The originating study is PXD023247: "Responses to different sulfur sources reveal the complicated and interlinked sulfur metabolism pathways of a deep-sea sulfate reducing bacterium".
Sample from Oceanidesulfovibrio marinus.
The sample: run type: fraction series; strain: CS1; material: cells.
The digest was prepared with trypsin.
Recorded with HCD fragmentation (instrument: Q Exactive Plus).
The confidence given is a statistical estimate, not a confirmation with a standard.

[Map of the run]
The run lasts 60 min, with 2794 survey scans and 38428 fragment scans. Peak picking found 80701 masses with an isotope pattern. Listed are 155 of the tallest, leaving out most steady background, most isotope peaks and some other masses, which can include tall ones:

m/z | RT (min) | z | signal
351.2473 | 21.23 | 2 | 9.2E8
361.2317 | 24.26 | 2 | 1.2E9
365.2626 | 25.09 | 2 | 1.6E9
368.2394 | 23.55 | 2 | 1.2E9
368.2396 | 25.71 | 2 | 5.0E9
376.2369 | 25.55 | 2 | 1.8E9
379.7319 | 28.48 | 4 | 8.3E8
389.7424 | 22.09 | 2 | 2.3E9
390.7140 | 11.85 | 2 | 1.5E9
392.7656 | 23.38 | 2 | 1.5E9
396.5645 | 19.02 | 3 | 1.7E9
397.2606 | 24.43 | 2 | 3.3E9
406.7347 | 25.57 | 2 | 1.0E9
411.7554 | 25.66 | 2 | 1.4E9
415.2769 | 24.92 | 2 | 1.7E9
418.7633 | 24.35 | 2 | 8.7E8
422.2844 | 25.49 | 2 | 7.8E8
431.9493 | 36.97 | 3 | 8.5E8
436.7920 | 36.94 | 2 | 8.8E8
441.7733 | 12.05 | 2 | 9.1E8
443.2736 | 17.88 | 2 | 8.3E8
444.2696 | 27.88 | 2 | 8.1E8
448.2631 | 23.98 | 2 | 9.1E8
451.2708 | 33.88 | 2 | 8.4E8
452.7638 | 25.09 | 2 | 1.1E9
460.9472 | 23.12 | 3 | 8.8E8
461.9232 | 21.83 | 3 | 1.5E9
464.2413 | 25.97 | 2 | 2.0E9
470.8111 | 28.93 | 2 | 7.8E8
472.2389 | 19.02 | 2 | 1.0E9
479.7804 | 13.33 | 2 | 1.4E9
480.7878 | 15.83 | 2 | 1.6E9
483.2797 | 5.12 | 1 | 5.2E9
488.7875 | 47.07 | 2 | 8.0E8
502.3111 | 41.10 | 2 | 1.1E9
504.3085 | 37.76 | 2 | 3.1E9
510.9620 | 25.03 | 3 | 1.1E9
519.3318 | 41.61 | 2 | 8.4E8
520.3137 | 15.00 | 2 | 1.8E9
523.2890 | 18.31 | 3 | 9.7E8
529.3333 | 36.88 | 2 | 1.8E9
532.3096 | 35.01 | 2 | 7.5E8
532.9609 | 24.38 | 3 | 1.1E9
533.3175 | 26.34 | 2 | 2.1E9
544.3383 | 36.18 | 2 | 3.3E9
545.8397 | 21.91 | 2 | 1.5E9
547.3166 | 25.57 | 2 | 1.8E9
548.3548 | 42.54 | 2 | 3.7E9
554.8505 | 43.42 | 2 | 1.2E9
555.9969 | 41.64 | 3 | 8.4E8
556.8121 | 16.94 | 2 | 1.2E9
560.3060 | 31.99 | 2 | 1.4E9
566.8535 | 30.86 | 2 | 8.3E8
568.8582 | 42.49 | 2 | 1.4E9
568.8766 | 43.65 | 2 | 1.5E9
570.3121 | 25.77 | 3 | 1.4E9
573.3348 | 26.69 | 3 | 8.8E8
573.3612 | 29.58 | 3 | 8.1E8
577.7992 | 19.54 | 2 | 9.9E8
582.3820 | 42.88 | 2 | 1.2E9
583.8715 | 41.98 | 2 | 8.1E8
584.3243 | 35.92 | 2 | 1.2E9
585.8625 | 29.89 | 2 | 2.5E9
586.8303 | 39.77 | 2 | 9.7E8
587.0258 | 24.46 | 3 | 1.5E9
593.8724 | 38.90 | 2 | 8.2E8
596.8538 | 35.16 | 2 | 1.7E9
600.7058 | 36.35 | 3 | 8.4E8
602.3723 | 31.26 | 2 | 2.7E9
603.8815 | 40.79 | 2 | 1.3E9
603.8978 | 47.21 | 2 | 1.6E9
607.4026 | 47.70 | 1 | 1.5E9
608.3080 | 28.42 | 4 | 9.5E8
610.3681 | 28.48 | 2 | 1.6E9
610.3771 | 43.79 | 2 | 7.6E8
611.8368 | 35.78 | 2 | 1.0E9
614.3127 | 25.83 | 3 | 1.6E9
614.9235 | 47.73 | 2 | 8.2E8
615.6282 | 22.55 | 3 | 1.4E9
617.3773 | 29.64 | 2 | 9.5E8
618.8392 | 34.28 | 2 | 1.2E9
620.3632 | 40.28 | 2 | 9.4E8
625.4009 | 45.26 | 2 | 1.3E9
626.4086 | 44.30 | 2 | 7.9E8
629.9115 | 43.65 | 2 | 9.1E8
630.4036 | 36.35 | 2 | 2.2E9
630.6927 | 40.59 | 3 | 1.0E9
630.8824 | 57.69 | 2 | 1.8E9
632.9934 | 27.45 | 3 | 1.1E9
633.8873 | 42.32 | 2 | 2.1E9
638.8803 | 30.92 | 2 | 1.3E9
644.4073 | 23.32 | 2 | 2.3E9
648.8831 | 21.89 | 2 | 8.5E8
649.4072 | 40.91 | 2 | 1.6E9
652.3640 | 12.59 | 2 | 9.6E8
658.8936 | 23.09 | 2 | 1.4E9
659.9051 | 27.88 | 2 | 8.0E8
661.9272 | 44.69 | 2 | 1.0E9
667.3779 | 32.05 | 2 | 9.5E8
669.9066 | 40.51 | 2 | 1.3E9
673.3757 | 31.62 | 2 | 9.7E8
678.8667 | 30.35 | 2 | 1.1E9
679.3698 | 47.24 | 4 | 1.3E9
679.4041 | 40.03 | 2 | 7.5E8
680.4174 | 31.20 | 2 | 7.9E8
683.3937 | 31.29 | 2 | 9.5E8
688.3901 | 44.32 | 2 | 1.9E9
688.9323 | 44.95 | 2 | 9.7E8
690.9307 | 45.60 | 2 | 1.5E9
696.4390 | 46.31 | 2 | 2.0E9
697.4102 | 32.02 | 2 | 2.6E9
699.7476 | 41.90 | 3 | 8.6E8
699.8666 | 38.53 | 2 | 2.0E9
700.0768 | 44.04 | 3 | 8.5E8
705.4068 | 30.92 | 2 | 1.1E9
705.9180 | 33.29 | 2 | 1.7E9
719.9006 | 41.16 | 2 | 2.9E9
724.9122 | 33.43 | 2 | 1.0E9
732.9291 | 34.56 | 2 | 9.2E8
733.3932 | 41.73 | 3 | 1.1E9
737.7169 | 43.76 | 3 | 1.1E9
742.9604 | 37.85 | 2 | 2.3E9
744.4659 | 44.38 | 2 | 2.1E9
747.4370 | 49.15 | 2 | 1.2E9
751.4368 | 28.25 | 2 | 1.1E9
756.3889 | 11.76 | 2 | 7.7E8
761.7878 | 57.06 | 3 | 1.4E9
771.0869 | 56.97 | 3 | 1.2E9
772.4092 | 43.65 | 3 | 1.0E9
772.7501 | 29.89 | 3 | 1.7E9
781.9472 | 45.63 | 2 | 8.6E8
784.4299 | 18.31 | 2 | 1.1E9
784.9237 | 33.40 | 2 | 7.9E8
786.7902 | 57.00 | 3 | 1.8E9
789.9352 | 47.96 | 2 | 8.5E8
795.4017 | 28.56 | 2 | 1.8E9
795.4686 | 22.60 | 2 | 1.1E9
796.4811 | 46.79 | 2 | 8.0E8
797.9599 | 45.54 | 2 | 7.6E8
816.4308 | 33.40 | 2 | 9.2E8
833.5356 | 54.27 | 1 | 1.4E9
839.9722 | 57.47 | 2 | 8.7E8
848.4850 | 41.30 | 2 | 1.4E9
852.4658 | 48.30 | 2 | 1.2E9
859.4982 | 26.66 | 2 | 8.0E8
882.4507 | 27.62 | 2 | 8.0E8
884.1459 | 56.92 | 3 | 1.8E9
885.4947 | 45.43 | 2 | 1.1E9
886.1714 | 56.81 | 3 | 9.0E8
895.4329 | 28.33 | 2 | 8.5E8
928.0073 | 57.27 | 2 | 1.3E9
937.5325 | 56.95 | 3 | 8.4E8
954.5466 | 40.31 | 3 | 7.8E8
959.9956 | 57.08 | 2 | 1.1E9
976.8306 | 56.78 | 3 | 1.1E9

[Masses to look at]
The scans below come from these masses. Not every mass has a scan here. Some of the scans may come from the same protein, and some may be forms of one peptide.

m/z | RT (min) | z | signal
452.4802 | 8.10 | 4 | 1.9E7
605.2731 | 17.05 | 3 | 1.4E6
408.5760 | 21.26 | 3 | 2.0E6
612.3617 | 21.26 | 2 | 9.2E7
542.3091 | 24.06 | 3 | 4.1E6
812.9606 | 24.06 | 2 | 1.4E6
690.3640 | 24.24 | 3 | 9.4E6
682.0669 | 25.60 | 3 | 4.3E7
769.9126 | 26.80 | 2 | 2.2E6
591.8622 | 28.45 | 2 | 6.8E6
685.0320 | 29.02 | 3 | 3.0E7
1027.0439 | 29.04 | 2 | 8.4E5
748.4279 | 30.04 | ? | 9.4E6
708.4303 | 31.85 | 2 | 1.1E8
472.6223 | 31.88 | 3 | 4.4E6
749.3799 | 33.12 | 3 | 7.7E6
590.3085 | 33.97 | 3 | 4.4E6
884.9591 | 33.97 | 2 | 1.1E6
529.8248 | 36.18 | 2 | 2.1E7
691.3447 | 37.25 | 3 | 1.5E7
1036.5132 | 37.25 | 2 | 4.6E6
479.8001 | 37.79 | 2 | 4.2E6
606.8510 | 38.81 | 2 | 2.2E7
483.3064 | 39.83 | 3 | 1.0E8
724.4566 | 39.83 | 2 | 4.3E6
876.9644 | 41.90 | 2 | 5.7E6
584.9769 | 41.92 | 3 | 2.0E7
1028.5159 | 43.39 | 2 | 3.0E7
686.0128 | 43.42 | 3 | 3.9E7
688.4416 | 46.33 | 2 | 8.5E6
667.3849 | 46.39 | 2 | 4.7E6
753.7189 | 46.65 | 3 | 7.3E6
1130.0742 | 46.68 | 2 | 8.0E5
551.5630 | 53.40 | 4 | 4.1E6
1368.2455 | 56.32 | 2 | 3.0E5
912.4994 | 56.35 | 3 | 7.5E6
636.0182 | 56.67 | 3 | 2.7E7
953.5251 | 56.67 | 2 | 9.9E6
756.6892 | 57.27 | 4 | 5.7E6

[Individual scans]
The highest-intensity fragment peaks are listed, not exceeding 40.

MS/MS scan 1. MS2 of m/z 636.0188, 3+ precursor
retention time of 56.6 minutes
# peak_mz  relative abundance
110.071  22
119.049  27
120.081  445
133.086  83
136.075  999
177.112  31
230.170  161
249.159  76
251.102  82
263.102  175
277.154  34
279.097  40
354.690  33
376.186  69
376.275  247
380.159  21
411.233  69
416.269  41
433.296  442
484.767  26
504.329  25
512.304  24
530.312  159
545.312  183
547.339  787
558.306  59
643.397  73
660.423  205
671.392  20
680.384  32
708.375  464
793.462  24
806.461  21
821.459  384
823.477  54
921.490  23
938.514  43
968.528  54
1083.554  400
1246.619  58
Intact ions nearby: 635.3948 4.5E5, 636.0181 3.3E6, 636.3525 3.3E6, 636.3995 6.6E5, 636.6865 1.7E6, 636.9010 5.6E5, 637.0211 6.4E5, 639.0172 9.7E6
Potential peptides:
#1 [+229.1629]-SVEYLFDYLNGK[+229.1629]: firm, 99%
Source protein: Hemerythrin (DQK91_08710, A0A6P1ZJ82)
Peaks accounted for:
y1 376.275
y2 433.296
y3 547.339
y4 660.423
y6 938.514
b2 416.269
b3 545.312
b4 708.375
b5 821.459
b6 968.528
b7 1083.554
b8 1246.619
y3-NH3 530.312
y4-NH3 643.397
y5-NH3 806.461
y6-NH3 921.490
a4 680.384
a5 793.462
int(YL-CO) 249.159
int(DY-CO) 251.102
int(FD) 263.102
int(YL) 277.154
int(DY) 279.097
int(LFD) 376.186
imm(F) 120.081
imm(Y) 136.075
cleaved tag 230.170

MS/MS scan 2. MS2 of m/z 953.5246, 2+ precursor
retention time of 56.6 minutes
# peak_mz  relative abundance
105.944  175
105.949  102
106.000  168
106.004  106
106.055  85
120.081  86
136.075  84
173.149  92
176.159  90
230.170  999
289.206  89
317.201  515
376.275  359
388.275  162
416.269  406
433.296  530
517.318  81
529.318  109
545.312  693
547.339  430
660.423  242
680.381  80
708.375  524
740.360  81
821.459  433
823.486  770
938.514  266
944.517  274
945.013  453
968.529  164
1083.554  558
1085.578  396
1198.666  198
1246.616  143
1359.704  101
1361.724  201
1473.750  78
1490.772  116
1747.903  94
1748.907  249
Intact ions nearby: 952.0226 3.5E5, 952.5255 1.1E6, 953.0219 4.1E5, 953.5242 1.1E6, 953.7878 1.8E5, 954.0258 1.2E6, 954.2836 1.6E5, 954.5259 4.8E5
Same neutral mass as scan 1, at another charge and at about the same time. The peaks in common include scan 1's b6, b7, b8, y1, y2, y3, y4 and y6.
Potential peptides:
#1 [+229.1629]-SVEYLFDYLNGK[+229.1629]: firm, 99%
Source protein: Hemerythrin (DQK91_08710, A0A6P1ZJ82)
Peaks accounted for:
y1 376.275
y2 433.296
y3 547.339
y4 660.423
y5 823.486
y6 938.514
y7 1085.578
y8 1198.666
y9 1361.724
y10 1490.772
b1 317.201
b2 416.269
b3 545.312
b4 708.375
b5 821.459
b6 968.529
b7 1083.554
b8 1246.616
b9 1359.704
b10 1473.750
a1 289.206
a2 388.275
a3 517.318
a4 680.381
p-H2O++ 944.517
p-NH3++ 945.013
imm(F) 120.081
imm(Y) 136.075
cleaved tag 230.170

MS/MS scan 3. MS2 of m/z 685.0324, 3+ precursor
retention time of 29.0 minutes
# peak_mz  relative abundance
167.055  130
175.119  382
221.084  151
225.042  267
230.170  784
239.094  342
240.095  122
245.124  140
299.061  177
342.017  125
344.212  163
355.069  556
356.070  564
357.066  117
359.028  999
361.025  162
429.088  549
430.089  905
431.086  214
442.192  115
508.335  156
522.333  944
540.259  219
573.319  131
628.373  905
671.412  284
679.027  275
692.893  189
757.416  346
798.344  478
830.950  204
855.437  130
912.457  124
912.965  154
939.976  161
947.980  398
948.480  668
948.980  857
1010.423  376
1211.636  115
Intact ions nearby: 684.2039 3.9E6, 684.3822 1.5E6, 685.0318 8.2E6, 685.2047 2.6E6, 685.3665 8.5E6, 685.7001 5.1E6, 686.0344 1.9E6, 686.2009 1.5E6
Potential peptides:
#1 [+229.1629]-NSAALK[+229.1629]PDEEFMSR: firm, 99%
Source protein: Lysophospholipid acyltransferase family protein (E8L03_09035, A0ABX6NH81)
Peaks accounted for:
y1 175.119
y4 540.259
y6 798.344
y8 1010.423
y13++ 855.437
b1 344.212
b4 573.319
b6++ 522.333
b8++ 628.373
b9++ 692.893
b10++ 757.416
b11++ 830.950
y2-NH3 245.124
p-H2O+++ 679.027
cleaved tag 230.170

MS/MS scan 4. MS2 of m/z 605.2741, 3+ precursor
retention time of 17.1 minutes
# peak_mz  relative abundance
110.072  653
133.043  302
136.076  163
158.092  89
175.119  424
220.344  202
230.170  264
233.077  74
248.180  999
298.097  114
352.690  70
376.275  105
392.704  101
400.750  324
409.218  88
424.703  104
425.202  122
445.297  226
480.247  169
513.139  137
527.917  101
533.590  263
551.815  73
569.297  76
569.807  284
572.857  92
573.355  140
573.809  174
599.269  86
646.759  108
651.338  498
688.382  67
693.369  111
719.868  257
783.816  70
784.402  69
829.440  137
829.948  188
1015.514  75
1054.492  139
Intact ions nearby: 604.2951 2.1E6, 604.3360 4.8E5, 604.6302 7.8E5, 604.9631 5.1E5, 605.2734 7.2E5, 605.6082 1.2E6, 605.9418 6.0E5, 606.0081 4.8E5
Potential peptides: none found

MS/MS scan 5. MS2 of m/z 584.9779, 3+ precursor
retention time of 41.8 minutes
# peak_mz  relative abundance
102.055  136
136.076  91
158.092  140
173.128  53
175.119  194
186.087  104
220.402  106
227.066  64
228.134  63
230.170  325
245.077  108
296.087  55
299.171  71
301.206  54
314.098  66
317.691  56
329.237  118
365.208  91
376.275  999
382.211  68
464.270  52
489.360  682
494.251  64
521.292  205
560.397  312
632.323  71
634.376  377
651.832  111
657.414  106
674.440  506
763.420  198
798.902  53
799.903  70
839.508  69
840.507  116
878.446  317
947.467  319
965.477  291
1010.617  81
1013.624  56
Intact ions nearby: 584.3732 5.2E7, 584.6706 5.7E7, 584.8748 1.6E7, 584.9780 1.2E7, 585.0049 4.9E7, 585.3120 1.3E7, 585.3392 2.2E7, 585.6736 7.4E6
Potential peptides:
#1 [+229.1629]-LDRDEELMAYLR: good, 90%
Source protein: Lysophospholipid acyltransferase family protein (E8L03_09035, A0ABX6NH81)
Peaks accounted for:
y1 175.119
b4++ 365.208
b6++ 494.251
b9++ 651.832
y1-NH3 158.092
y7-NH3 878.446
imm(E) 102.055
imm(Y) 136.076
cleaved tag 230.170
Looks chimeric with: [+229.1629]-AYGLEDSINAIK[+229.1629], charge 3, m/z 584.67; its peaks: y1 376.275, b2 464.270, y2 489.360, b3 521.292, y3 560.397, b4 634.376, y4 674.440, b5 763.420, b7 965.477

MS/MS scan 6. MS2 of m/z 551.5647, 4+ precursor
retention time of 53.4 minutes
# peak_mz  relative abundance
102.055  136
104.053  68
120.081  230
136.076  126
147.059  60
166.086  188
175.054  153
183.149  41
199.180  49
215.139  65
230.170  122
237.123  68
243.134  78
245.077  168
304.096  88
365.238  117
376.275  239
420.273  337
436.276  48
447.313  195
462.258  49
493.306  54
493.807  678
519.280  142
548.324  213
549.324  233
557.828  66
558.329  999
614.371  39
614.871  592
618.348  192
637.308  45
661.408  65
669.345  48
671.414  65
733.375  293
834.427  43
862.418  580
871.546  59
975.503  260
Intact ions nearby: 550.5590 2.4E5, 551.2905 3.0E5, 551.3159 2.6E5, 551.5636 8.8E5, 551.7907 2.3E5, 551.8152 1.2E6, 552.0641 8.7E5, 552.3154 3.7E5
Potential peptides: unknown

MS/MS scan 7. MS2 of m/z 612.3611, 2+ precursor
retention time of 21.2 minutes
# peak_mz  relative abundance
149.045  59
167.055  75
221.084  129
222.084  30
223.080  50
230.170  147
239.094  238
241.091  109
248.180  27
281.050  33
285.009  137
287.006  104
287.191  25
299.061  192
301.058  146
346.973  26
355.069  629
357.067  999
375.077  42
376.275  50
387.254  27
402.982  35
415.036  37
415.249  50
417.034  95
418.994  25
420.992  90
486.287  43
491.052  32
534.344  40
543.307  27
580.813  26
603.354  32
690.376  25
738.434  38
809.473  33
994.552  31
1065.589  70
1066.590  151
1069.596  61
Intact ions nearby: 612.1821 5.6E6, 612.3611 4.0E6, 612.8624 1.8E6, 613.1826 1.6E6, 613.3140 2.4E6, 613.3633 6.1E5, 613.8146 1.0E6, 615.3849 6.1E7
Potential peptides:
#1 [+229.1629]-GGAAGFSAK[+229.1629]: good, 90%
Source protein: Calcium-binding protein (DQK91_13615, A0A6P1ZFR4)
Peaks accounted for:
y1 376.275
y3 534.344
y5 738.434
y6 809.473
b1 287.191
b3 415.249
b4 486.287
b5 543.307
b6 690.376
a3 387.254
p-H2O++ 603.354
cleaved tag 230.170

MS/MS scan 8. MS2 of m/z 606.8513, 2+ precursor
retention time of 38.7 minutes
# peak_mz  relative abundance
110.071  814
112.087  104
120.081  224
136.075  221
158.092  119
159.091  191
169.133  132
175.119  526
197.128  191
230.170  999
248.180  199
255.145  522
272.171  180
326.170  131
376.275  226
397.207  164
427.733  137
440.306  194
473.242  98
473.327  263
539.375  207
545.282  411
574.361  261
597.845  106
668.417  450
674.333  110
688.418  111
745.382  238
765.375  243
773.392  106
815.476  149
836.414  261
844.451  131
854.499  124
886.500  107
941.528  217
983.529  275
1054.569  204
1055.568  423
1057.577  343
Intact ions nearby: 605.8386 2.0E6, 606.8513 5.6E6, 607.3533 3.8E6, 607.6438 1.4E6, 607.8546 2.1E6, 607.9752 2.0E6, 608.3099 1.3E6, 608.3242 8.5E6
Potential peptides:
#1 [+229.1629]-PLVEWSPR: firm, 99%
Source protein: Hemerythrin (DQK91_08710, A0A6P1ZJ82)
Peaks accounted for:
y1 175.119
y2 272.171
y4 545.282
y6 773.392
b2 440.306
b3 539.375
b4 668.417
b5 854.499
b6 941.528
y1-NH3 158.092
y2-NH3 255.145
p-H2O++ 597.845
imm(R-NH3) 112.087
imm(W) 159.091
cleaved tag 230.170

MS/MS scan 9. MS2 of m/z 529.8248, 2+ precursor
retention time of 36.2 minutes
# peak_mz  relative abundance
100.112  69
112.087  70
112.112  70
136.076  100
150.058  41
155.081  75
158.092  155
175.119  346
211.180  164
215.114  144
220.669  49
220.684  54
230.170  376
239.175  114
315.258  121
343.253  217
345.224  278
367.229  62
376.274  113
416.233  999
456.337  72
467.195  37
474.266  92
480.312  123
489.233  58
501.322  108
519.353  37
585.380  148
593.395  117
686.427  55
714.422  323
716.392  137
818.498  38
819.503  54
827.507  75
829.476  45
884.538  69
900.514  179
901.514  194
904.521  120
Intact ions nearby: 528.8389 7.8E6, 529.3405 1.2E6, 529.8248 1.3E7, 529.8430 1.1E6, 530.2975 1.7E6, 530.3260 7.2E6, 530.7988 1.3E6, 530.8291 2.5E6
Potential peptides:
#1 [+229.1629]-ILEEIGR: firm, 99%
Source protein: Lysophospholipid acyltransferase family protein (E8L03_09035, A0ABX6NH81)
Peaks accounted for:
y1 175.119
y3 345.224
y4 474.266
y6 716.392
b1 343.253
b2 456.337
b3 585.380
b4 714.422
b5 827.507
y1-NH3 158.092
y2-NH3 215.114
a1 315.258
a4 686.427
imm(R-NH3) 112.087
cleaved tag 230.170

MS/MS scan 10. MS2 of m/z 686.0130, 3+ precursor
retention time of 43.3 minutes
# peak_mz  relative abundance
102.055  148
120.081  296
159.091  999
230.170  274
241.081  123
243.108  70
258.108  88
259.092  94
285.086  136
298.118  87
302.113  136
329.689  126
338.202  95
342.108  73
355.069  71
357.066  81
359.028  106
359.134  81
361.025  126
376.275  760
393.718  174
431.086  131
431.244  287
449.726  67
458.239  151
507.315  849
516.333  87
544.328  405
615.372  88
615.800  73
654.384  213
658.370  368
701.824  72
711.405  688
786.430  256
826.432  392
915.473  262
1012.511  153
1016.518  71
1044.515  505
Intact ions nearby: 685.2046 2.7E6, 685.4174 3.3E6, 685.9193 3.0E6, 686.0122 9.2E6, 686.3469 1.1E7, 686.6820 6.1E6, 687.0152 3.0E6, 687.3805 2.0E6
Potential peptides:
#1 [+229.1629]-SGGLNQEEWDGFMK[+229.1629]: firm, 99%
Source protein: Calcium-binding protein (DQK91_13615, A0A6P1ZFR4)
Peaks accounted for:
y1 376.275
y2 507.315
y3 654.384
y4 711.405
y5 826.432
y6 1012.511
b3 431.244
b4 544.328
b5 658.370
b6 786.430
b7 915.473
b8 1044.515
a4 516.333
a8 1016.518
int(EE-H2O) 241.081
int(NQ) 243.108
int(QE) 258.108
int(EE) 259.092
int(WD) 302.113
int(WDG) 359.134
imm(E) 102.055
imm(F) 120.081
imm(W) 159.091
cleaved tag 230.170

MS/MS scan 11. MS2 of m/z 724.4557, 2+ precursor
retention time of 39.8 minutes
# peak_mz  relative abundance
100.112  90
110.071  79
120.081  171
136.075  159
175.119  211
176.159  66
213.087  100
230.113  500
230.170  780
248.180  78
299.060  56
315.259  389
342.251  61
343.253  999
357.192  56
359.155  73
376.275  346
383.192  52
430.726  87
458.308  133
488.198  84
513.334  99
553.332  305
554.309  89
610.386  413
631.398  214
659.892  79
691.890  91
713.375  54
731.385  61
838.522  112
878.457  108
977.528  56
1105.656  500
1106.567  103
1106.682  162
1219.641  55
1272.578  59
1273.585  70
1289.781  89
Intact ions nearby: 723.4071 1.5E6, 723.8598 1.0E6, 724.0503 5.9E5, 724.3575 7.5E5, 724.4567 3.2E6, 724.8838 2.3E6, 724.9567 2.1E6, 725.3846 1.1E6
Potential peptides:
#1 [+229.1629]-LPLGDLPHK[+229.1629]: good, 95%
Source protein: 5'-nucleotidase SurE (surE, A0ABX6NFR0)
Peaks accounted for:
y1 376.275
y2 513.334
y3 610.386
y8 1105.656
y8++ 553.332
b1 343.253
b6 838.522
a1 315.259
int(PLGD) 383.192
imm(H) 110.071
cleaved tag 230.170

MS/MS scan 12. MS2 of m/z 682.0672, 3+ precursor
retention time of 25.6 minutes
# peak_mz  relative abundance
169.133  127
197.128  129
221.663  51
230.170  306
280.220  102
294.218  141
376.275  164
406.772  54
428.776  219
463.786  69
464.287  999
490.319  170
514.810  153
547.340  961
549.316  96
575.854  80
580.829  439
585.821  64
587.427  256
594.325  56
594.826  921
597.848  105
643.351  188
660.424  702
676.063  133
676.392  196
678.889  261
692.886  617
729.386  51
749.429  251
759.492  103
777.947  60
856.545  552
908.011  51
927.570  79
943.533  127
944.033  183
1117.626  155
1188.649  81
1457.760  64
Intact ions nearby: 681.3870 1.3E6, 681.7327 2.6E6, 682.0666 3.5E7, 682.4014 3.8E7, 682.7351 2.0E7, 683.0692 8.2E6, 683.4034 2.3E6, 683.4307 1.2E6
Potential peptides:
#1 [+229.1629]-K[+229.1629]PQDTC[+57.0215]PVLGNK[+229.1629]: firm, 99%
Source protein: YHS domain-containing protein (DQK91_16950, A0A6P1ZDN8)
Peaks accounted for:
y1 376.275
y2 490.319
y3 547.340
y4 660.424
y5 759.492
y6 856.545
y6++ 428.776
y8 1117.626
y11 1457.760
y11++ 729.386
b1 587.427
b1++ 294.218
b3++ 406.772
b4 927.570
b4++ 464.287
b5++ 514.810
b6 1188.649
b6++ 594.826
b7++ 643.351
b8++ 692.886
b9++ 749.429
b6-H2O++ 585.821
p-H2O+++ 676.063
p-NH3+++ 676.392
int(PV-CO) 169.133
int(PV) 197.128
cleaved tag 230.170

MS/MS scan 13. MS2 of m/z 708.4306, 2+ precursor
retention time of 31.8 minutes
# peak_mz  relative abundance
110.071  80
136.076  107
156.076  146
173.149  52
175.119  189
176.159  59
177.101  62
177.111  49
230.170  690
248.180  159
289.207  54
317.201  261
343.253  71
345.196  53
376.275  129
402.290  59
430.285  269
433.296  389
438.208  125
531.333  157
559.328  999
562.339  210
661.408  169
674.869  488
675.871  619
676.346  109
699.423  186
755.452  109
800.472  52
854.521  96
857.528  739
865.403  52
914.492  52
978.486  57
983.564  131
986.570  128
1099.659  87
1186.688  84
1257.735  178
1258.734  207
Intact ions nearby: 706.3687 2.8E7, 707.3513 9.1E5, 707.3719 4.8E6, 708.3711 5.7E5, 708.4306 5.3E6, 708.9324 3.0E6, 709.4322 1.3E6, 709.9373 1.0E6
Potential peptides:
#1 [+229.1629]-SLEPVVEGK[+229.1629]: firm, 99%
Source protein: Lysophospholipid acyltransferase family protein (E8L03_09035, A0ABX6NH81)
Peaks accounted for:
y1 376.275
y2 433.296
y3 562.339
y4 661.408
y6 857.528
y7 986.570
y8 1099.659
b1 317.201
b2 430.285
b3 559.328
b5 755.452
b6 854.521
b7 983.564
a1 289.207
a2 402.290
a3 531.333
p-H2O++ 699.423
cleaved tag 230.170

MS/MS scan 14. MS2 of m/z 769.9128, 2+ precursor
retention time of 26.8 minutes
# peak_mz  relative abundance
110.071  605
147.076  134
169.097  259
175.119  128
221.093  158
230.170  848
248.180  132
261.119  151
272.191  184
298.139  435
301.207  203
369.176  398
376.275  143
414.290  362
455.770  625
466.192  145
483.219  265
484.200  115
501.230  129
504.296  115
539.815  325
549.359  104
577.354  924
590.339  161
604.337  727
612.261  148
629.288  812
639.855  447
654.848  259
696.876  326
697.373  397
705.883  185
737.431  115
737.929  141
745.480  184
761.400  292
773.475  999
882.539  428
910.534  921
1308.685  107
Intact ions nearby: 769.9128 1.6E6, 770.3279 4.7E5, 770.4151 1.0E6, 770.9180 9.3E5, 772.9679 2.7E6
Potential peptides:
#1 [+229.1629]-ALYPVHPAEANQ: firm, 99%
Source protein: Glycosyltransferase family 2 protein (E8L03_03000, A0ABX6NC77)
Peaks accounted for:
y1 147.076
y2 261.119
y6 629.288
b1 301.207
b2 414.290
b3 577.354
b5 773.475
b6 910.534
b6++ 455.770
b7++ 504.296
b8++ 539.815
b9++ 604.337
b10++ 639.855
b11++ 696.876
y6-NH3 612.261
a3 549.359
a5 745.480
a6 882.539
p-NH3++ 761.400
int(PA) 169.097
int(PAE) 298.139
int(PAEA) 369.176
int(PAEAN) 483.219
imm(H) 110.071
cleaved tag 230.170
b11++ iso1 697.373

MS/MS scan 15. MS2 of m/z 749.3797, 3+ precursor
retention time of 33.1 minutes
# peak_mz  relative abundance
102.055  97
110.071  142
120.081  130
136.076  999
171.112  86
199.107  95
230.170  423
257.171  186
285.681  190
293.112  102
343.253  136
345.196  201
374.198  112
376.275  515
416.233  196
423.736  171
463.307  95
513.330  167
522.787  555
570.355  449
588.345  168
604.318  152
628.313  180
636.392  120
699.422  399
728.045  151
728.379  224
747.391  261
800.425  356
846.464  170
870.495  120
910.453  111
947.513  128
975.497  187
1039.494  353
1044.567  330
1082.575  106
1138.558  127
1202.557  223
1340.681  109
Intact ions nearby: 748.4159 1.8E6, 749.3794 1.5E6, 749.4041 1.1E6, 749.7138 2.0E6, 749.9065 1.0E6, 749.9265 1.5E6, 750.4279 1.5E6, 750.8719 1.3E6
Potential peptides:
#1 [+229.1629]-LM[+15.9949]EQYEYPTFEGHK[+229.1629]: firm, 99%
Source protein: Hemerythrin (DQK91_08710, A0A6P1ZJ82)
Peaks accounted for:
y1 376.275
y2 513.330
y2++ 257.171
y3 570.355
y3++ 285.681
y5 846.464
y5++ 423.736
y6 947.513
y7 1044.567
y7++ 522.787
y8++ 604.318
b1 343.253
b4 747.391
b5 910.453
b6 1039.494
b7 1202.557
b6-CH4SO 975.497
b7-CH4SO 1138.558
p-CH4SO+++ 728.045
int(PT-CO) 171.112
int(PT) 199.107
int(YE) 293.112
imm(E) 102.055
imm(H) 110.071
imm(F) 120.081
imm(Y) 136.076
cleaved tag 230.170
p-CH4SO+++ iso1 728.379

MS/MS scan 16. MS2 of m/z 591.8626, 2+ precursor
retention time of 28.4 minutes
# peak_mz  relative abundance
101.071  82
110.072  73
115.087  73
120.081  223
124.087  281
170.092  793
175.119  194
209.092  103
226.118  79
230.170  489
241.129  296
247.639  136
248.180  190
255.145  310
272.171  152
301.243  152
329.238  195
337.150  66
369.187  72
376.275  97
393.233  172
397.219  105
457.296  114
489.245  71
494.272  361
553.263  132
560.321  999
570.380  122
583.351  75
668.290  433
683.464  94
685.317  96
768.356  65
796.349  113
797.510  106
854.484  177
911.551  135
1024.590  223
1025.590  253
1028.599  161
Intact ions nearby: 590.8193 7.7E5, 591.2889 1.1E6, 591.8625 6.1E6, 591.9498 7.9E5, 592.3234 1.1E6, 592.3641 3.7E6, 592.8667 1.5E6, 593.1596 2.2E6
Potential peptides:
#1 [+229.1629]-VQLLNNPR: firm, 99%
Source protein: Glycosyltransferase family 2 protein (E8L03_03000, A0ABX6NC77)
Peaks accounted for:
y1 175.119
y2 272.171
y7 854.484
b1 329.238
b2 457.296
b3 570.380
b4 683.464
b5 797.510
b6 911.551
y2-NH3 255.145
y3-NH3 369.187
a1 301.243
p-NH3++ 583.351
imm(Q) 101.071
cleaved tag 230.170

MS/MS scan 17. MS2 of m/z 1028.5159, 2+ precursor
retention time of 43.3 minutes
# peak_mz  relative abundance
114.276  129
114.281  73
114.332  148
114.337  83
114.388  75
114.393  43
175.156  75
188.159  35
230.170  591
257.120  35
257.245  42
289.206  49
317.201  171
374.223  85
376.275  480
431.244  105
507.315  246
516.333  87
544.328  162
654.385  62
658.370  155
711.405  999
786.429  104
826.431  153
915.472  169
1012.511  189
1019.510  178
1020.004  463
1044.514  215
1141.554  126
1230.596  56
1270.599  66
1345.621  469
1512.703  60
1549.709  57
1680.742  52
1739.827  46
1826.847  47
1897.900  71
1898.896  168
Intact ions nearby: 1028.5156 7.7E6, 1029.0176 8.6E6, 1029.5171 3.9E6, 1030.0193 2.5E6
Same neutral mass as scan 10, in a different charge state and at about the same time. Shared peaks include scan 10's b7, b8, y1, y2, y3, y4, y5 and y6.
Potential peptides:
#1 [+229.1629]-SGGLNQEEWDGFMK[+229.1629]: firm, 99%
Source protein: Calcium-binding protein (DQK91_13615, A0A6P1ZFR4)
Peaks accounted for:
y1 376.275
y2 507.315
y3 654.385
y4 711.405
y5 826.431
y6 1012.511
y7 1141.554
y8 1270.599
y10 1512.703
y13 1739.827
b1 317.201
b2 374.223
b3 431.244
b4 544.328
b5 658.370
b6 786.429
b7 915.472
b8 1044.514
b9 1230.596
b10 1345.621
b12 1549.709
b13 1680.742
a1 289.206
a4 516.333
p-H2O++ 1019.510
p-NH3++ 1020.004
cleaved tag 230.170

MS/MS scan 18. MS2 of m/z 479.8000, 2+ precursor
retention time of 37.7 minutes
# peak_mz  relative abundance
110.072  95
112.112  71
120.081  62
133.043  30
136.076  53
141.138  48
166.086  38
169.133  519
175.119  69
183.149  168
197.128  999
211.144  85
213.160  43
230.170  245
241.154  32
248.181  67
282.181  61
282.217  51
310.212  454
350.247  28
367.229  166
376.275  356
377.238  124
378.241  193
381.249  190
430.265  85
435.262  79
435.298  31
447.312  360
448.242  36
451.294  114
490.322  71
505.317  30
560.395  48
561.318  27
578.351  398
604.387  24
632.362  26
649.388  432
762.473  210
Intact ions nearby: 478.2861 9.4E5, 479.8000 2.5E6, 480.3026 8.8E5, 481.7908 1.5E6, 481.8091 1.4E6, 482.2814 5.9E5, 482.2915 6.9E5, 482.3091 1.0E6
Potential peptides: no reliable match

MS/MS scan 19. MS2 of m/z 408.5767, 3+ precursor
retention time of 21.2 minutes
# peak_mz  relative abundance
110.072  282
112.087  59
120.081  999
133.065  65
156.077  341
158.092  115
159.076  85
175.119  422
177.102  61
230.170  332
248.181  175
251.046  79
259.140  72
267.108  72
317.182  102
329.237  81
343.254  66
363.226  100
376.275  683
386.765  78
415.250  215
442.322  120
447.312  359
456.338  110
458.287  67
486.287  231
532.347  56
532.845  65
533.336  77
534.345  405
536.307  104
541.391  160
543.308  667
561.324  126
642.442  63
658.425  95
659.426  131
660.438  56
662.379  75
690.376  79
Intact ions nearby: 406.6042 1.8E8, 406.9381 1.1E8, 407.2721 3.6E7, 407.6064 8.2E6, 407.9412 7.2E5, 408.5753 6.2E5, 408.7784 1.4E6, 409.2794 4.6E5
The same neutral mass as scan 7, in a different charge state and at about the same time. Shared peaks include scan 7's b3, b4, b5, b6, y1 and y3.
Potential peptides:
#1 [+229.1629]-GGAAGFSAK[+229.1629]: firm, 99%
Source protein: Calcium-binding protein (DQK91_13615, A0A6P1ZFR4)
Peaks accounted for:
y1 376.275
y2 447.312
y3 534.345
b3 415.250
b4 486.287
b5 543.308
b6 690.376
a6 662.379
int(SA) 159.076
imm(F) 120.081
cleaved tag 230.170

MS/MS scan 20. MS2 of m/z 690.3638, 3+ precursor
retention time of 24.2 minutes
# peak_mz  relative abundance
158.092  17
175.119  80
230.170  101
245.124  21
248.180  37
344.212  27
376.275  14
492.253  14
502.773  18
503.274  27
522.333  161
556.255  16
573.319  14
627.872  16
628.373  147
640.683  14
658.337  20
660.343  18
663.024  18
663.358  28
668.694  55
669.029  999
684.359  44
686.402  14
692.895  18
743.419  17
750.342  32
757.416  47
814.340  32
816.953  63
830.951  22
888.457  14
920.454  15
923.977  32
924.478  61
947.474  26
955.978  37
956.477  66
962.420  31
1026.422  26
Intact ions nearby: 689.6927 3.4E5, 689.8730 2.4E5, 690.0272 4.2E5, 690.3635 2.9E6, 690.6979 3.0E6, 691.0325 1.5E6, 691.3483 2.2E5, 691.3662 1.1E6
Against scan 3, the neutral mass is about 15.99 Da heavier. Shared peaks include scan 3's b1, b4, b6++, b8++, b9++, b10++, b11++ and y1. Shifted by that mass: that scan's y4 to 556.255, y6 to 814.340, y8 to 1026.422.
Potential peptides:
#1 [+229.1629]-NSAALK[+229.1629]PDEEFM[+15.9949]SR: firm, 99%
Source protein: Lysophospholipid acyltransferase family protein (E8L03_09035, A0ABX6NH81)
Peaks accounted for:
y1 175.119
y4 556.255
y6 814.340
y8 1026.422
b1 344.212
b4 573.319
b5 686.402
b6++ 522.333
b8++ 628.373
b9++ 692.895
b10++ 757.416
b11++ 830.951
y1-NH3 158.092
y2-NH3 245.124
y4-CH4SO 492.253
y6-CH4SO 750.342
y8-CH4SO 962.420
p-CH4SO+++ 669.029
p-H2O+++ 684.359
cleaved tag 230.170

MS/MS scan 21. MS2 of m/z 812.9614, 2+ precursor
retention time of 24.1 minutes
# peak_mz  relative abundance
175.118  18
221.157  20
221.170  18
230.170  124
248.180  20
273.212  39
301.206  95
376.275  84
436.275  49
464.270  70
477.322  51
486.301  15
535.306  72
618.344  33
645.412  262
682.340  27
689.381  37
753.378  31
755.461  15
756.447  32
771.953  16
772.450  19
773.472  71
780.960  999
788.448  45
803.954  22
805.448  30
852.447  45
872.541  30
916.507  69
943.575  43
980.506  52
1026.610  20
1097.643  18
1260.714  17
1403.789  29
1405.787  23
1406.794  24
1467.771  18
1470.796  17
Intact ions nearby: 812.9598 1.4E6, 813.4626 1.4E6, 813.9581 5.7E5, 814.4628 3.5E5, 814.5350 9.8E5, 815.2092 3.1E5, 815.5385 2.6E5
Potential peptides:
#1 [+229.1629]-AYAM[+15.9949]AVQPATK[+229.1629]: firm, 99%
Source protein: Type I-E CRISPR-associated protein Cas5/CasD (cas5e, A0ABX6NCV5)
Peaks accounted for:
y1 376.275
y2 477.322
y4 645.412
y5 773.472
y6 872.541
y7 943.575
b1 301.206
b2 464.270
b3 535.306
b4 682.340
b5 753.378
b6 852.447
b7 980.506
y5-H2O 755.461
y5-NH3 756.447
y8-CH4SO 1026.610
y9-CH4SO 1097.643
y10-CH4SO 1260.714
b4-CH4SO 618.344
b5-CH4SO 689.381
b6-CH4SO 788.448
b7-CH4SO 916.507
a1 273.212
a2 436.275
p-CH4SO++ 780.960
p-H2O++ 803.954
cleaved tag 230.170

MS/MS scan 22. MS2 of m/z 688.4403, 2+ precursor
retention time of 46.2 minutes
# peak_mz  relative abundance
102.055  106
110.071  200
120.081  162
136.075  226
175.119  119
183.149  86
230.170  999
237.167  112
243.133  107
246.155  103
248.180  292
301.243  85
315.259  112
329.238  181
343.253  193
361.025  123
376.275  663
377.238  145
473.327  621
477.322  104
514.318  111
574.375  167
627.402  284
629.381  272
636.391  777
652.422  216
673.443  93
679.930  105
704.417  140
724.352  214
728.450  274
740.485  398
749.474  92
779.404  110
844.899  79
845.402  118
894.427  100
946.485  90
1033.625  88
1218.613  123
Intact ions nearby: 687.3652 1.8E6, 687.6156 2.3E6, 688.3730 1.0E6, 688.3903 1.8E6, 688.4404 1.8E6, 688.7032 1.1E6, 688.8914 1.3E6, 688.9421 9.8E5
Potential peptides:
#1 [+229.1629]-IGNLIPYK[+229.1629]: good, 95%
Source protein: Lysophospholipid acyltransferase family protein (E8L03_09035, A0ABX6NH81)
Peaks accounted for:
y1 376.275
y3 636.391
y4 749.474
y7 1033.625
b1 343.253
b3 514.318
b4 627.402
b5 740.485
a1 315.259
p-NH3++ 679.930
imm(Y) 136.075
cleaved tag 230.170

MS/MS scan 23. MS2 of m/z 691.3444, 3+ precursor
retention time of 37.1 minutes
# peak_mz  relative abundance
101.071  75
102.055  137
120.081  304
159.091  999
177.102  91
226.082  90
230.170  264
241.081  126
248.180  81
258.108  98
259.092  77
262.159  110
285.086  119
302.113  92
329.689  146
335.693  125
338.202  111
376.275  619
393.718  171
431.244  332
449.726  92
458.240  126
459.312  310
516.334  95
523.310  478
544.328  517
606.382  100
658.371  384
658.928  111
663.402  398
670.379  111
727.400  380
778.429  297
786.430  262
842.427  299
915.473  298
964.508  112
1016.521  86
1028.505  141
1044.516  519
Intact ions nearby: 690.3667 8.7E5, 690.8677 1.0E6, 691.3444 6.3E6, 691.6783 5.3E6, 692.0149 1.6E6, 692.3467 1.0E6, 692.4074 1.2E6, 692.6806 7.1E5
Relative to scan 17, the neutral mass is about 15.99 Da heavier. Shared peaks include that scan's b3, b4, b5, b6, b7, b8 and y1. Shifted by that mass: that scan's y2 to 523.310, y3 to 670.379, y4 to 727.400, y5 to 842.427, y6 to 1028.505.
Potential peptides:
#1 [+229.1629]-SGGLNQEEWDGFM[+15.9949]K[+229.1629]: firm, 99%
Source protein: Calcium-binding protein (DQK91_13615, A0A6P1ZFR4)
Peaks accounted for:
y1 376.275
y2 523.310
y2++ 262.159
y3 670.379
y3++ 335.693
y4 727.400
y5 842.427
y6 1028.505
b3 431.244
b4 544.328
b5 658.371
b6 786.430
b7 915.473
b8 1044.516
y2-CH4SO 459.312
y3-CH4SO 606.382
y4-CH4SO 663.402
y5-CH4SO 778.429
y6-CH4SO 964.508
a4 516.334
a8 1016.521
int(EE-H2O) 241.081
int(QE) 258.108
int(EE) 259.092
int(WD) 302.113
imm(Q) 101.071
imm(E) 102.055
imm(F) 120.081
imm(W) 159.091
cleaved tag 230.170

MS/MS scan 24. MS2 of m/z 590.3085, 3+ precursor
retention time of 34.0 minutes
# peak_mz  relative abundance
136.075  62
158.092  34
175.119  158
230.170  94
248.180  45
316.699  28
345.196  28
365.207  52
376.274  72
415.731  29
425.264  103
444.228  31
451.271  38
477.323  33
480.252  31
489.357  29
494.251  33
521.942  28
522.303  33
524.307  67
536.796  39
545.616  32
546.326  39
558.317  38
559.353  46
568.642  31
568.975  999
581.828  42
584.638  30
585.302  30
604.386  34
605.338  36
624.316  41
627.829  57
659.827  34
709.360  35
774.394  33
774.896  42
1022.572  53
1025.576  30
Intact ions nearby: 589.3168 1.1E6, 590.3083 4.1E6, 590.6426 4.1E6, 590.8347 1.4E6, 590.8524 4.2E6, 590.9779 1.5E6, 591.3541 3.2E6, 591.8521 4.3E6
Compared with scan 5, the neutral mass is about 15.99 Da heavier. Shared peaks include scan 5's b4++, b6++ and y1. Shifted by that mass, divided by the ion's charge: that scan's b9++ to 659.827.
Potential peptides:
#1 [+229.1629]-LDRDEELM[+15.9949]AYLR: good, 90%
Source protein: Lysophospholipid acyltransferase family protein (E8L03_09035, A0ABX6NH81)
Peaks accounted for:
y1 175.119
y3 451.271
y4 522.303
b4++ 365.207
b6++ 494.251
b8++ 624.316
b9++ 659.827
y1-NH3 158.092
y5-CH4SO 605.338
p-CH4SO+++ 568.975
p-NH3+++ 584.638
imm(Y) 136.075
cleaved tag 230.170

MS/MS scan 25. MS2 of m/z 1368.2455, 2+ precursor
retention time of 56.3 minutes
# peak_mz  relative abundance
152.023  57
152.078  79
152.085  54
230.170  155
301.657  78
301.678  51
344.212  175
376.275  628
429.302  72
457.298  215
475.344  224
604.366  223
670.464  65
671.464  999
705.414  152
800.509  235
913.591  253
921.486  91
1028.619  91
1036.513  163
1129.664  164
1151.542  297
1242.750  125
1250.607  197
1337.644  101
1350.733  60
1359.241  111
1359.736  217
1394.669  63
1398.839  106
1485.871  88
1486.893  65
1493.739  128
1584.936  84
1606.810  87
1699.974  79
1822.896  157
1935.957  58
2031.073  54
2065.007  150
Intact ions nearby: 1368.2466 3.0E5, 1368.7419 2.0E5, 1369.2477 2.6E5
Potential peptides:
#1 [+229.1629]-NIFTSEDDVSGVITDIEPVVK[+229.1629]: firm, 99%
Source protein: Lysophospholipid acyltransferase family protein (E8L03_09035, A0ABX6NH81)
Peaks accounted for:
y1 376.275
y2 475.344
y4 671.464
y5 800.509
y6 913.591
y7 1028.619
y8 1129.664
y9 1242.750
y11 1398.839
y12 1485.871
y13 1584.936
y14 1699.974
y17 2031.073
b1 344.212
b2 457.298
b3 604.366
b4 705.414
b6 921.486
b7 1036.513
b8 1151.542
b9 1250.607
b10 1337.644
b11 1394.669
b12 1493.739
b13 1606.810
b15 1822.896
b16 1935.957
b17 2065.007
a2 429.302
p-H2O++ 1359.241
p-NH3++ 1359.736
cleaved tag 230.170

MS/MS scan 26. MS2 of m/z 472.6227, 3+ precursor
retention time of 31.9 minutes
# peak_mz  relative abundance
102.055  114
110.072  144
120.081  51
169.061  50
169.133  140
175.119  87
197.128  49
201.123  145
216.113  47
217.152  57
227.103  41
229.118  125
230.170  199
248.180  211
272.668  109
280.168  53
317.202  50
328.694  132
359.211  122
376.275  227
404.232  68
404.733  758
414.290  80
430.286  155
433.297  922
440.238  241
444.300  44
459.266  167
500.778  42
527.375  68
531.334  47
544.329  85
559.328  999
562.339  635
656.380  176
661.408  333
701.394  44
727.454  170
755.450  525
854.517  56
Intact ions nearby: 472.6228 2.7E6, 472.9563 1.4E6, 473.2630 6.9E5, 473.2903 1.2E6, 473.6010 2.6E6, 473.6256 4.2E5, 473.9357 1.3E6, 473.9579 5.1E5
The same neutral mass as scan 13, at another charge and at about the same time. Shared peaks include that scan's b2, b3, b5, b6, y1, y2, y3 and y4.
Potential peptides:
#1 [+229.1629]-SLEPVVEGK[+229.1629]: firm, 99%
Source protein: Lysophospholipid acyltransferase family protein (E8L03_09035, A0ABX6NH81)
Peaks accounted for:
y1 376.275
y2 433.297
y2++ 217.152
y3 562.339
y4 661.408
b1 317.202
b2 430.286
b3 559.328
b4 656.380
b5 755.450
b6 854.517
y3-H2O 544.329
y3-H2O++ 272.668
a3 531.334
a5 727.454
int(PV-CO) 169.133
int(PV) 197.128
int(VE-CO) 201.123
int(EP) 227.103
int(VE) 229.118
imm(E) 102.055
cleaved tag 230.170

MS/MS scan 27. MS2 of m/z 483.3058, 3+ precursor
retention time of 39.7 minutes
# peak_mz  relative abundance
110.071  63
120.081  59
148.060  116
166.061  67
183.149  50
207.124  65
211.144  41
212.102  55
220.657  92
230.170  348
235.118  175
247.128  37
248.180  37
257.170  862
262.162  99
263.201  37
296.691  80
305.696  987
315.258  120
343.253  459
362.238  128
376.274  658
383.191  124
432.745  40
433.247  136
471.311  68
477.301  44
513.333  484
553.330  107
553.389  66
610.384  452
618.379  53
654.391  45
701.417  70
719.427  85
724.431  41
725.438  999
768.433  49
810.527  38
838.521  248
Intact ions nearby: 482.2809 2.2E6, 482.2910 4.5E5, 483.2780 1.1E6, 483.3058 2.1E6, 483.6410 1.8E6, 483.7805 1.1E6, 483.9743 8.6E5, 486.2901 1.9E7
The same neutral mass as scan 11, in a different charge state and at about the same time. Shared peaks include that scan's b1, b6, y1, y2, y3 and y8++.
Potential peptides:
#1 [+229.1629]-LPLGDLPHK[+229.1629]: firm, 99%
Source protein: 5'-nucleotidase SurE (surE, A0ABX6NFR0)
Peaks accounted for:
y1 376.274
y2 513.333
y2++ 257.170
y3 610.384
y3++ 305.696
y4++ 362.238
y8++ 553.330
b1 343.253
b3 553.389
b5 725.438
b6 838.521
a1 315.258
a6 810.527
p-H2O+++ 477.301
int(PL-CO) 183.149
int(PH-CO) 207.124
int(PL) 211.144
int(PH) 235.118
int(PLGD) 383.191
imm(H) 110.071
cleaved tag 230.170

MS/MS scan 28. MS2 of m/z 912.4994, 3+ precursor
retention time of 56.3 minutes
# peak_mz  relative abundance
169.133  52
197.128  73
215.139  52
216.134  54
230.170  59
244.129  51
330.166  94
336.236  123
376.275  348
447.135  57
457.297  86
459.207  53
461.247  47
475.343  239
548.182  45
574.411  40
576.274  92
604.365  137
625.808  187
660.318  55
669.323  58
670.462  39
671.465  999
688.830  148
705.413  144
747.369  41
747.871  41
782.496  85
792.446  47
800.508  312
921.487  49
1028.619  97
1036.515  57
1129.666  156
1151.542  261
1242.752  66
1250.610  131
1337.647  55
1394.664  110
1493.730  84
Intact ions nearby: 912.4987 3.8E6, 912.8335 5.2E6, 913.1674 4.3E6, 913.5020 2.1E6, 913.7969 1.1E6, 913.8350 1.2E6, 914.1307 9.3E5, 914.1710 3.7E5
The same neutral mass as scan 25, at another charge and at about the same time. The peaks in common include that scan's b12, y1, y2, y4, y5, y7, y8 and y9.
Potential peptides:
#1 [+229.1629]-NIFTSEDDVSGVITDIEPVVK[+229.1629]: firm, 99%
Source protein: Lysophospholipid acyltransferase family protein (E8L03_09035, A0ABX6NH81)
Peaks accounted for:
y1 376.275
y2 475.343
y3 574.411
y4 671.465
y4++ 336.236
y5 800.508
y7 1028.619
y8 1129.666
y9 1242.752
b2 457.297
b3 604.365
b4 705.413
b5 792.446
b6 921.487
b7 1036.515
b8 1151.542
b9 1250.610
b10 1337.647
b11 1394.664
b12 1493.730
y5-H2O 782.496
int(PV-CO) 169.133
int(PV) 197.128
int(IT) 215.139
int(VSG) 244.129
int(ITD) 330.166
int(SEDD) 447.135
int(TDIE) 459.207
cleaved tag 230.170

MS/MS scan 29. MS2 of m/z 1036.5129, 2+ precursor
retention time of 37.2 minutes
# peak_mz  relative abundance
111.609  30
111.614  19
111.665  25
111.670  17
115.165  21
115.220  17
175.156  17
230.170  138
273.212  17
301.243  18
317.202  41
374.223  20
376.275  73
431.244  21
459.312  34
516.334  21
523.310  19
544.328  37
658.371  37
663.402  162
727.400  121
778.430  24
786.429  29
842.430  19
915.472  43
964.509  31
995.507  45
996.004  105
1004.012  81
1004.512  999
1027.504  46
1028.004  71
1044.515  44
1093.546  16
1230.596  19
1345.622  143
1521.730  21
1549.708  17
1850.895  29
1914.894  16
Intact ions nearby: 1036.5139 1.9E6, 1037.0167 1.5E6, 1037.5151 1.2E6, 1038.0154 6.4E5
Same neutral mass as scan 23, in a different charge state and at about the same time. The peaks in common include that scan's b5, b6, b7, b8, y1, y2, y4 and y5.
Potential peptides:
#1 [+229.1629]-SGGLNQEEWDGFM[+15.9949]K[+229.1629]: firm, 99%
Source protein: Calcium-binding protein (DQK91_13615, A0A6P1ZFR4)
Peaks accounted for:
y1 376.275
y2 523.310
y4 727.400
y5 842.430
b1 317.202
b2 374.223
b3 431.244
b4 544.328
b5 658.371
b6 786.429
b7 915.472
b8 1044.515
b9 1230.596
b10 1345.622
b12 1549.708
y2-CH4SO 459.312
y4-CH4SO 663.402
y5-CH4SO 778.430
y6-CH4SO 964.509
y7-CH4SO 1093.546
a4 516.334
p-CH4SO++ 1004.512
p-H2O++ 1027.504
p-NH3++ 1028.004
cleaved tag 230.170

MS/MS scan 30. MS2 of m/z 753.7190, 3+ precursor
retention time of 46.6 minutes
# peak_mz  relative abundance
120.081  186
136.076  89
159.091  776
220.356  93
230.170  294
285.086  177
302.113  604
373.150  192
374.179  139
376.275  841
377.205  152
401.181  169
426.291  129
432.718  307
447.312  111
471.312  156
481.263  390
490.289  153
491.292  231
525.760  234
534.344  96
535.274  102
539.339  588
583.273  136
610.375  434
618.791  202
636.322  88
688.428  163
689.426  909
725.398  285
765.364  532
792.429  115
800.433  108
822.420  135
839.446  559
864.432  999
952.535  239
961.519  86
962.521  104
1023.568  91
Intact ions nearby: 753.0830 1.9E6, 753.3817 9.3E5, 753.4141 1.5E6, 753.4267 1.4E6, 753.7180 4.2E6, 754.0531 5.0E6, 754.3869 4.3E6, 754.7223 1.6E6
Potential peptides:
#1 [+229.1629]-M[+15.9949]SATEVWDAALNDAYK[+229.1629]: firm, 99%
Source protein: DUF1311 domain-containing protein (E8L03_16810, A0ABX6NJU2)
Peaks accounted for:
y1 376.275
y2 539.339
y3 610.375
y4 725.398
y5 839.446
y6 952.535
y7 1023.568
b1 377.205
b3 535.274
b4 636.322
b5 765.364
b6 864.432
y5-NH3 822.420
b6-CH4SO 800.433
int(WD) 302.113
int(WDA) 373.150
int(VWD) 401.181
imm(Y) 136.076
imm(W) 159.091
cleaved tag 230.170

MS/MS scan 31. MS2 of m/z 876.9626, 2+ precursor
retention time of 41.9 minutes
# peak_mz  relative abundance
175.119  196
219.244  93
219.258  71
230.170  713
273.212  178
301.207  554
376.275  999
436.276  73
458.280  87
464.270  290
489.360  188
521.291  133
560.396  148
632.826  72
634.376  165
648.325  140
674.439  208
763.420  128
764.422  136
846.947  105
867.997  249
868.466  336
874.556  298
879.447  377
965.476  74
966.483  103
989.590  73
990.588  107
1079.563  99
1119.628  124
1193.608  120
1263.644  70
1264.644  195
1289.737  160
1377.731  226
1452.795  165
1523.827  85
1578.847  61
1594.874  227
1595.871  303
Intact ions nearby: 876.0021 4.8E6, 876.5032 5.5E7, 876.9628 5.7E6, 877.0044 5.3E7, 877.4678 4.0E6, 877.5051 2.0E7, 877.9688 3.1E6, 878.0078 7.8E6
Potential peptides:
#1 [+229.1629]-LDRDEELMAYLR: tentative, 60%
Source protein: Lysophospholipid acyltransferase family protein (E8L03_09035, A0ABX6NH81), if the peptide is right
Peaks accounted for:
y1 175.119
y10++ 648.325
b2 458.280
cleaved tag 230.170
Looks chimeric with: [+229.1629]-AYGLEDSINAIK[+229.1629], charge 2, m/z 876.50; its peaks: y1 376.275, b2 464.270, y2 489.360, b3 521.291, y3 560.396, b4 634.376, y4 674.439, b5 763.420, y6 874.556, b7 965.476, y7 989.590, b10 1263.644

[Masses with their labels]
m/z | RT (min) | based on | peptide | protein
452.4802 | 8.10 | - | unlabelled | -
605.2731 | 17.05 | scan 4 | unlabelled | -
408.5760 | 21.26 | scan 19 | [+229.1629]-GGAAGFSAK[+229.1629] | Calcium-binding protein (A0A6P1ZFR4)
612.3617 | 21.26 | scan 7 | [+229.1629]-GGAAGFSAK[+229.1629] | Calcium-binding protein (A0A6P1ZFR4)
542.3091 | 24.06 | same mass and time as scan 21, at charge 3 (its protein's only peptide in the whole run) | [+229.1629]-AYAM[+15.9949]AVQPATK[+229.1629] | cas5e (rests on one peptide)
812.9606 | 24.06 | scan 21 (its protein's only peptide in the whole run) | [+229.1629]-AYAM[+15.9949]AVQPATK[+229.1629] | cas5e (rests on one peptide)
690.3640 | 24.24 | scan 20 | [+229.1629]-NSAALK[+229.1629]PDEEFM[+15.9949]SR | Lysophospholipid acyltransferase family protein (A0ABX6NH81)
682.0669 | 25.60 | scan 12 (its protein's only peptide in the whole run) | [+229.1629]-K[+229.1629]PQDTC[+57.0215]PVLGNK[+229.1629] | YHS domain-containing protein (A0A6P1ZDN8) (rests on one peptide)
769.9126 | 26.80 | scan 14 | [+229.1629]-ALYPVHPAEANQ | Glycosyltransferase family 2 protein (A0ABX6NC77)
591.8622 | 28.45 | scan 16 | [+229.1629]-VQLLNNPR | Glycosyltransferase family 2 protein (A0ABX6NC77)
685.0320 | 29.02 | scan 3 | [+229.1629]-NSAALK[+229.1629]PDEEFMSR | Lysophospholipid acyltransferase family protein (A0ABX6NH81)
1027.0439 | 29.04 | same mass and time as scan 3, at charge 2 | [+229.1629]-NSAALK[+229.1629]PDEEFMSR | Lysophospholipid acyltransferase family protein (A0ABX6NH81)
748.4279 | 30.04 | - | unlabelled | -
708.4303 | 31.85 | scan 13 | [+229.1629]-SLEPVVEGK[+229.1629] | Lysophospholipid acyltransferase family protein (A0ABX6NH81)
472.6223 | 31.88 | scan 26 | [+229.1629]-SLEPVVEGK[+229.1629] | Lysophospholipid acyltransferase family protein (A0ABX6NH81)
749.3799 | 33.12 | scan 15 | [+229.1629]-LM[+15.9949]EQYEYPTFEGHK[+229.1629] | Hemerythrin (A0A6P1ZJ82)
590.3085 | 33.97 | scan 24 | [+229.1629]-LDRDEELM[+15.9949]AYLR | Lysophospholipid acyltransferase family protein (A0ABX6NH81)
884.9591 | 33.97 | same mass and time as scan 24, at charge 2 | [+229.1629]-LDRDEELM[+15.9949]AYLR | Lysophospholipid acyltransferase family protein (A0ABX6NH81)
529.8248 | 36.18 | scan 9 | [+229.1629]-ILEEIGR | Lysophospholipid acyltransferase family protein (A0ABX6NH81)
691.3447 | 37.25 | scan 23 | [+229.1629]-SGGLNQEEWDGFM[+15.9949]K[+229.1629] | Calcium-binding protein (A0A6P1ZFR4)
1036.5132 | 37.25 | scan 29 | [+229.1629]-SGGLNQEEWDGFM[+15.9949]K[+229.1629] | Calcium-binding protein (A0A6P1ZFR4)
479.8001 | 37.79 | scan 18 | unlabelled | -
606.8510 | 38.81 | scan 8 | [+229.1629]-PLVEWSPR | Hemerythrin (A0A6P1ZJ82)
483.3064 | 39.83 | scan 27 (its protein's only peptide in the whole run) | [+229.1629]-LPLGDLPHK[+229.1629] | surE (rests on one peptide)
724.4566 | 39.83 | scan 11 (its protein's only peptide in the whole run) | [+229.1629]-LPLGDLPHK[+229.1629] | surE (rests on one peptide)
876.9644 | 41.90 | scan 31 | [+229.1629]-LDRDEELMAYLR (uncertain) | Lysophospholipid acyltransferase family protein (A0ABX6NH81), if the peptide is right
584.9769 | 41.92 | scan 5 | [+229.1629]-LDRDEELMAYLR | Lysophospholipid acyltransferase family protein (A0ABX6NH81)
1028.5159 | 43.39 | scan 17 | [+229.1629]-SGGLNQEEWDGFMK[+229.1629] | Calcium-binding protein (A0A6P1ZFR4)
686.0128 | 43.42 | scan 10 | [+229.1629]-SGGLNQEEWDGFMK[+229.1629] | Calcium-binding protein (A0A6P1ZFR4)
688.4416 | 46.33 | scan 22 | [+229.1629]-IGNLIPYK[+229.1629] | Lysophospholipid acyltransferase family protein (A0ABX6NH81)
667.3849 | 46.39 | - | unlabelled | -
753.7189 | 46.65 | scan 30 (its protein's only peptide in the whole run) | [+229.1629]-M[+15.9949]SATEVWDAALNDAYK[+229.1629] | DUF1311 domain-containing protein (A0ABX6NJU2) (rests on one peptide)
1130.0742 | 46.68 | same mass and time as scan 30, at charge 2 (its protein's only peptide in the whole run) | [+229.1629]-M[+15.9949]SATEVWDAALNDAYK[+229.1629] | DUF1311 domain-containing protein (A0ABX6NJU2) (rests on one peptide)
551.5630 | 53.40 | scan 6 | unlabelled | -
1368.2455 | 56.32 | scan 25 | [+229.1629]-NIFTSEDDVSGVITDIEPVVK[+229.1629] | Lysophospholipid acyltransferase family protein (A0ABX6NH81)
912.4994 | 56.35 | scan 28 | [+229.1629]-NIFTSEDDVSGVITDIEPVVK[+229.1629] | Lysophospholipid acyltransferase family protein (A0ABX6NH81)
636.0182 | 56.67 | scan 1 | [+229.1629]-SVEYLFDYLNGK[+229.1629] | Hemerythrin (A0A6P1ZJ82)
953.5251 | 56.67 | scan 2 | [+229.1629]-SVEYLFDYLNGK[+229.1629] | Hemerythrin (A0A6P1ZJ82)
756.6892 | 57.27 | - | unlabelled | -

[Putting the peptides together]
- Scans 1, 2, 8 and 15: 3 peptides of Hemerythrin (DQK91_08710, A0A6P1ZJ82). These scans cover residues 2-9, 65-78 and 88-99 of its 136 residues.
- Scans 3, 5, 9, 13, 20, 22, 24, 25, 26 and 28: 6 peptides of Lysophospholipid acyltransferase family protein (E8L03_09035, A0ABX6NH81). These scans cover residues 45-58, 242-249, 254-265, 308-316, 353-359 and 533-553 of its 623 residues. Scan 31 may belong here too.
- Scans 7, 10, 17, 19, 23 and 29: 2 peptides of Calcium-binding protein (DQK91_13615, A0A6P1ZFR4). These scans cover residues 27-35 and 74-87 of its 131 residues.
- Scans 14 and 16: 2 peptides of Glycosyltransferase family 2 protein (E8L03_03000, A0ABX6NC77). These scans cover residues 65-72 and 342-353 of its 353 residues.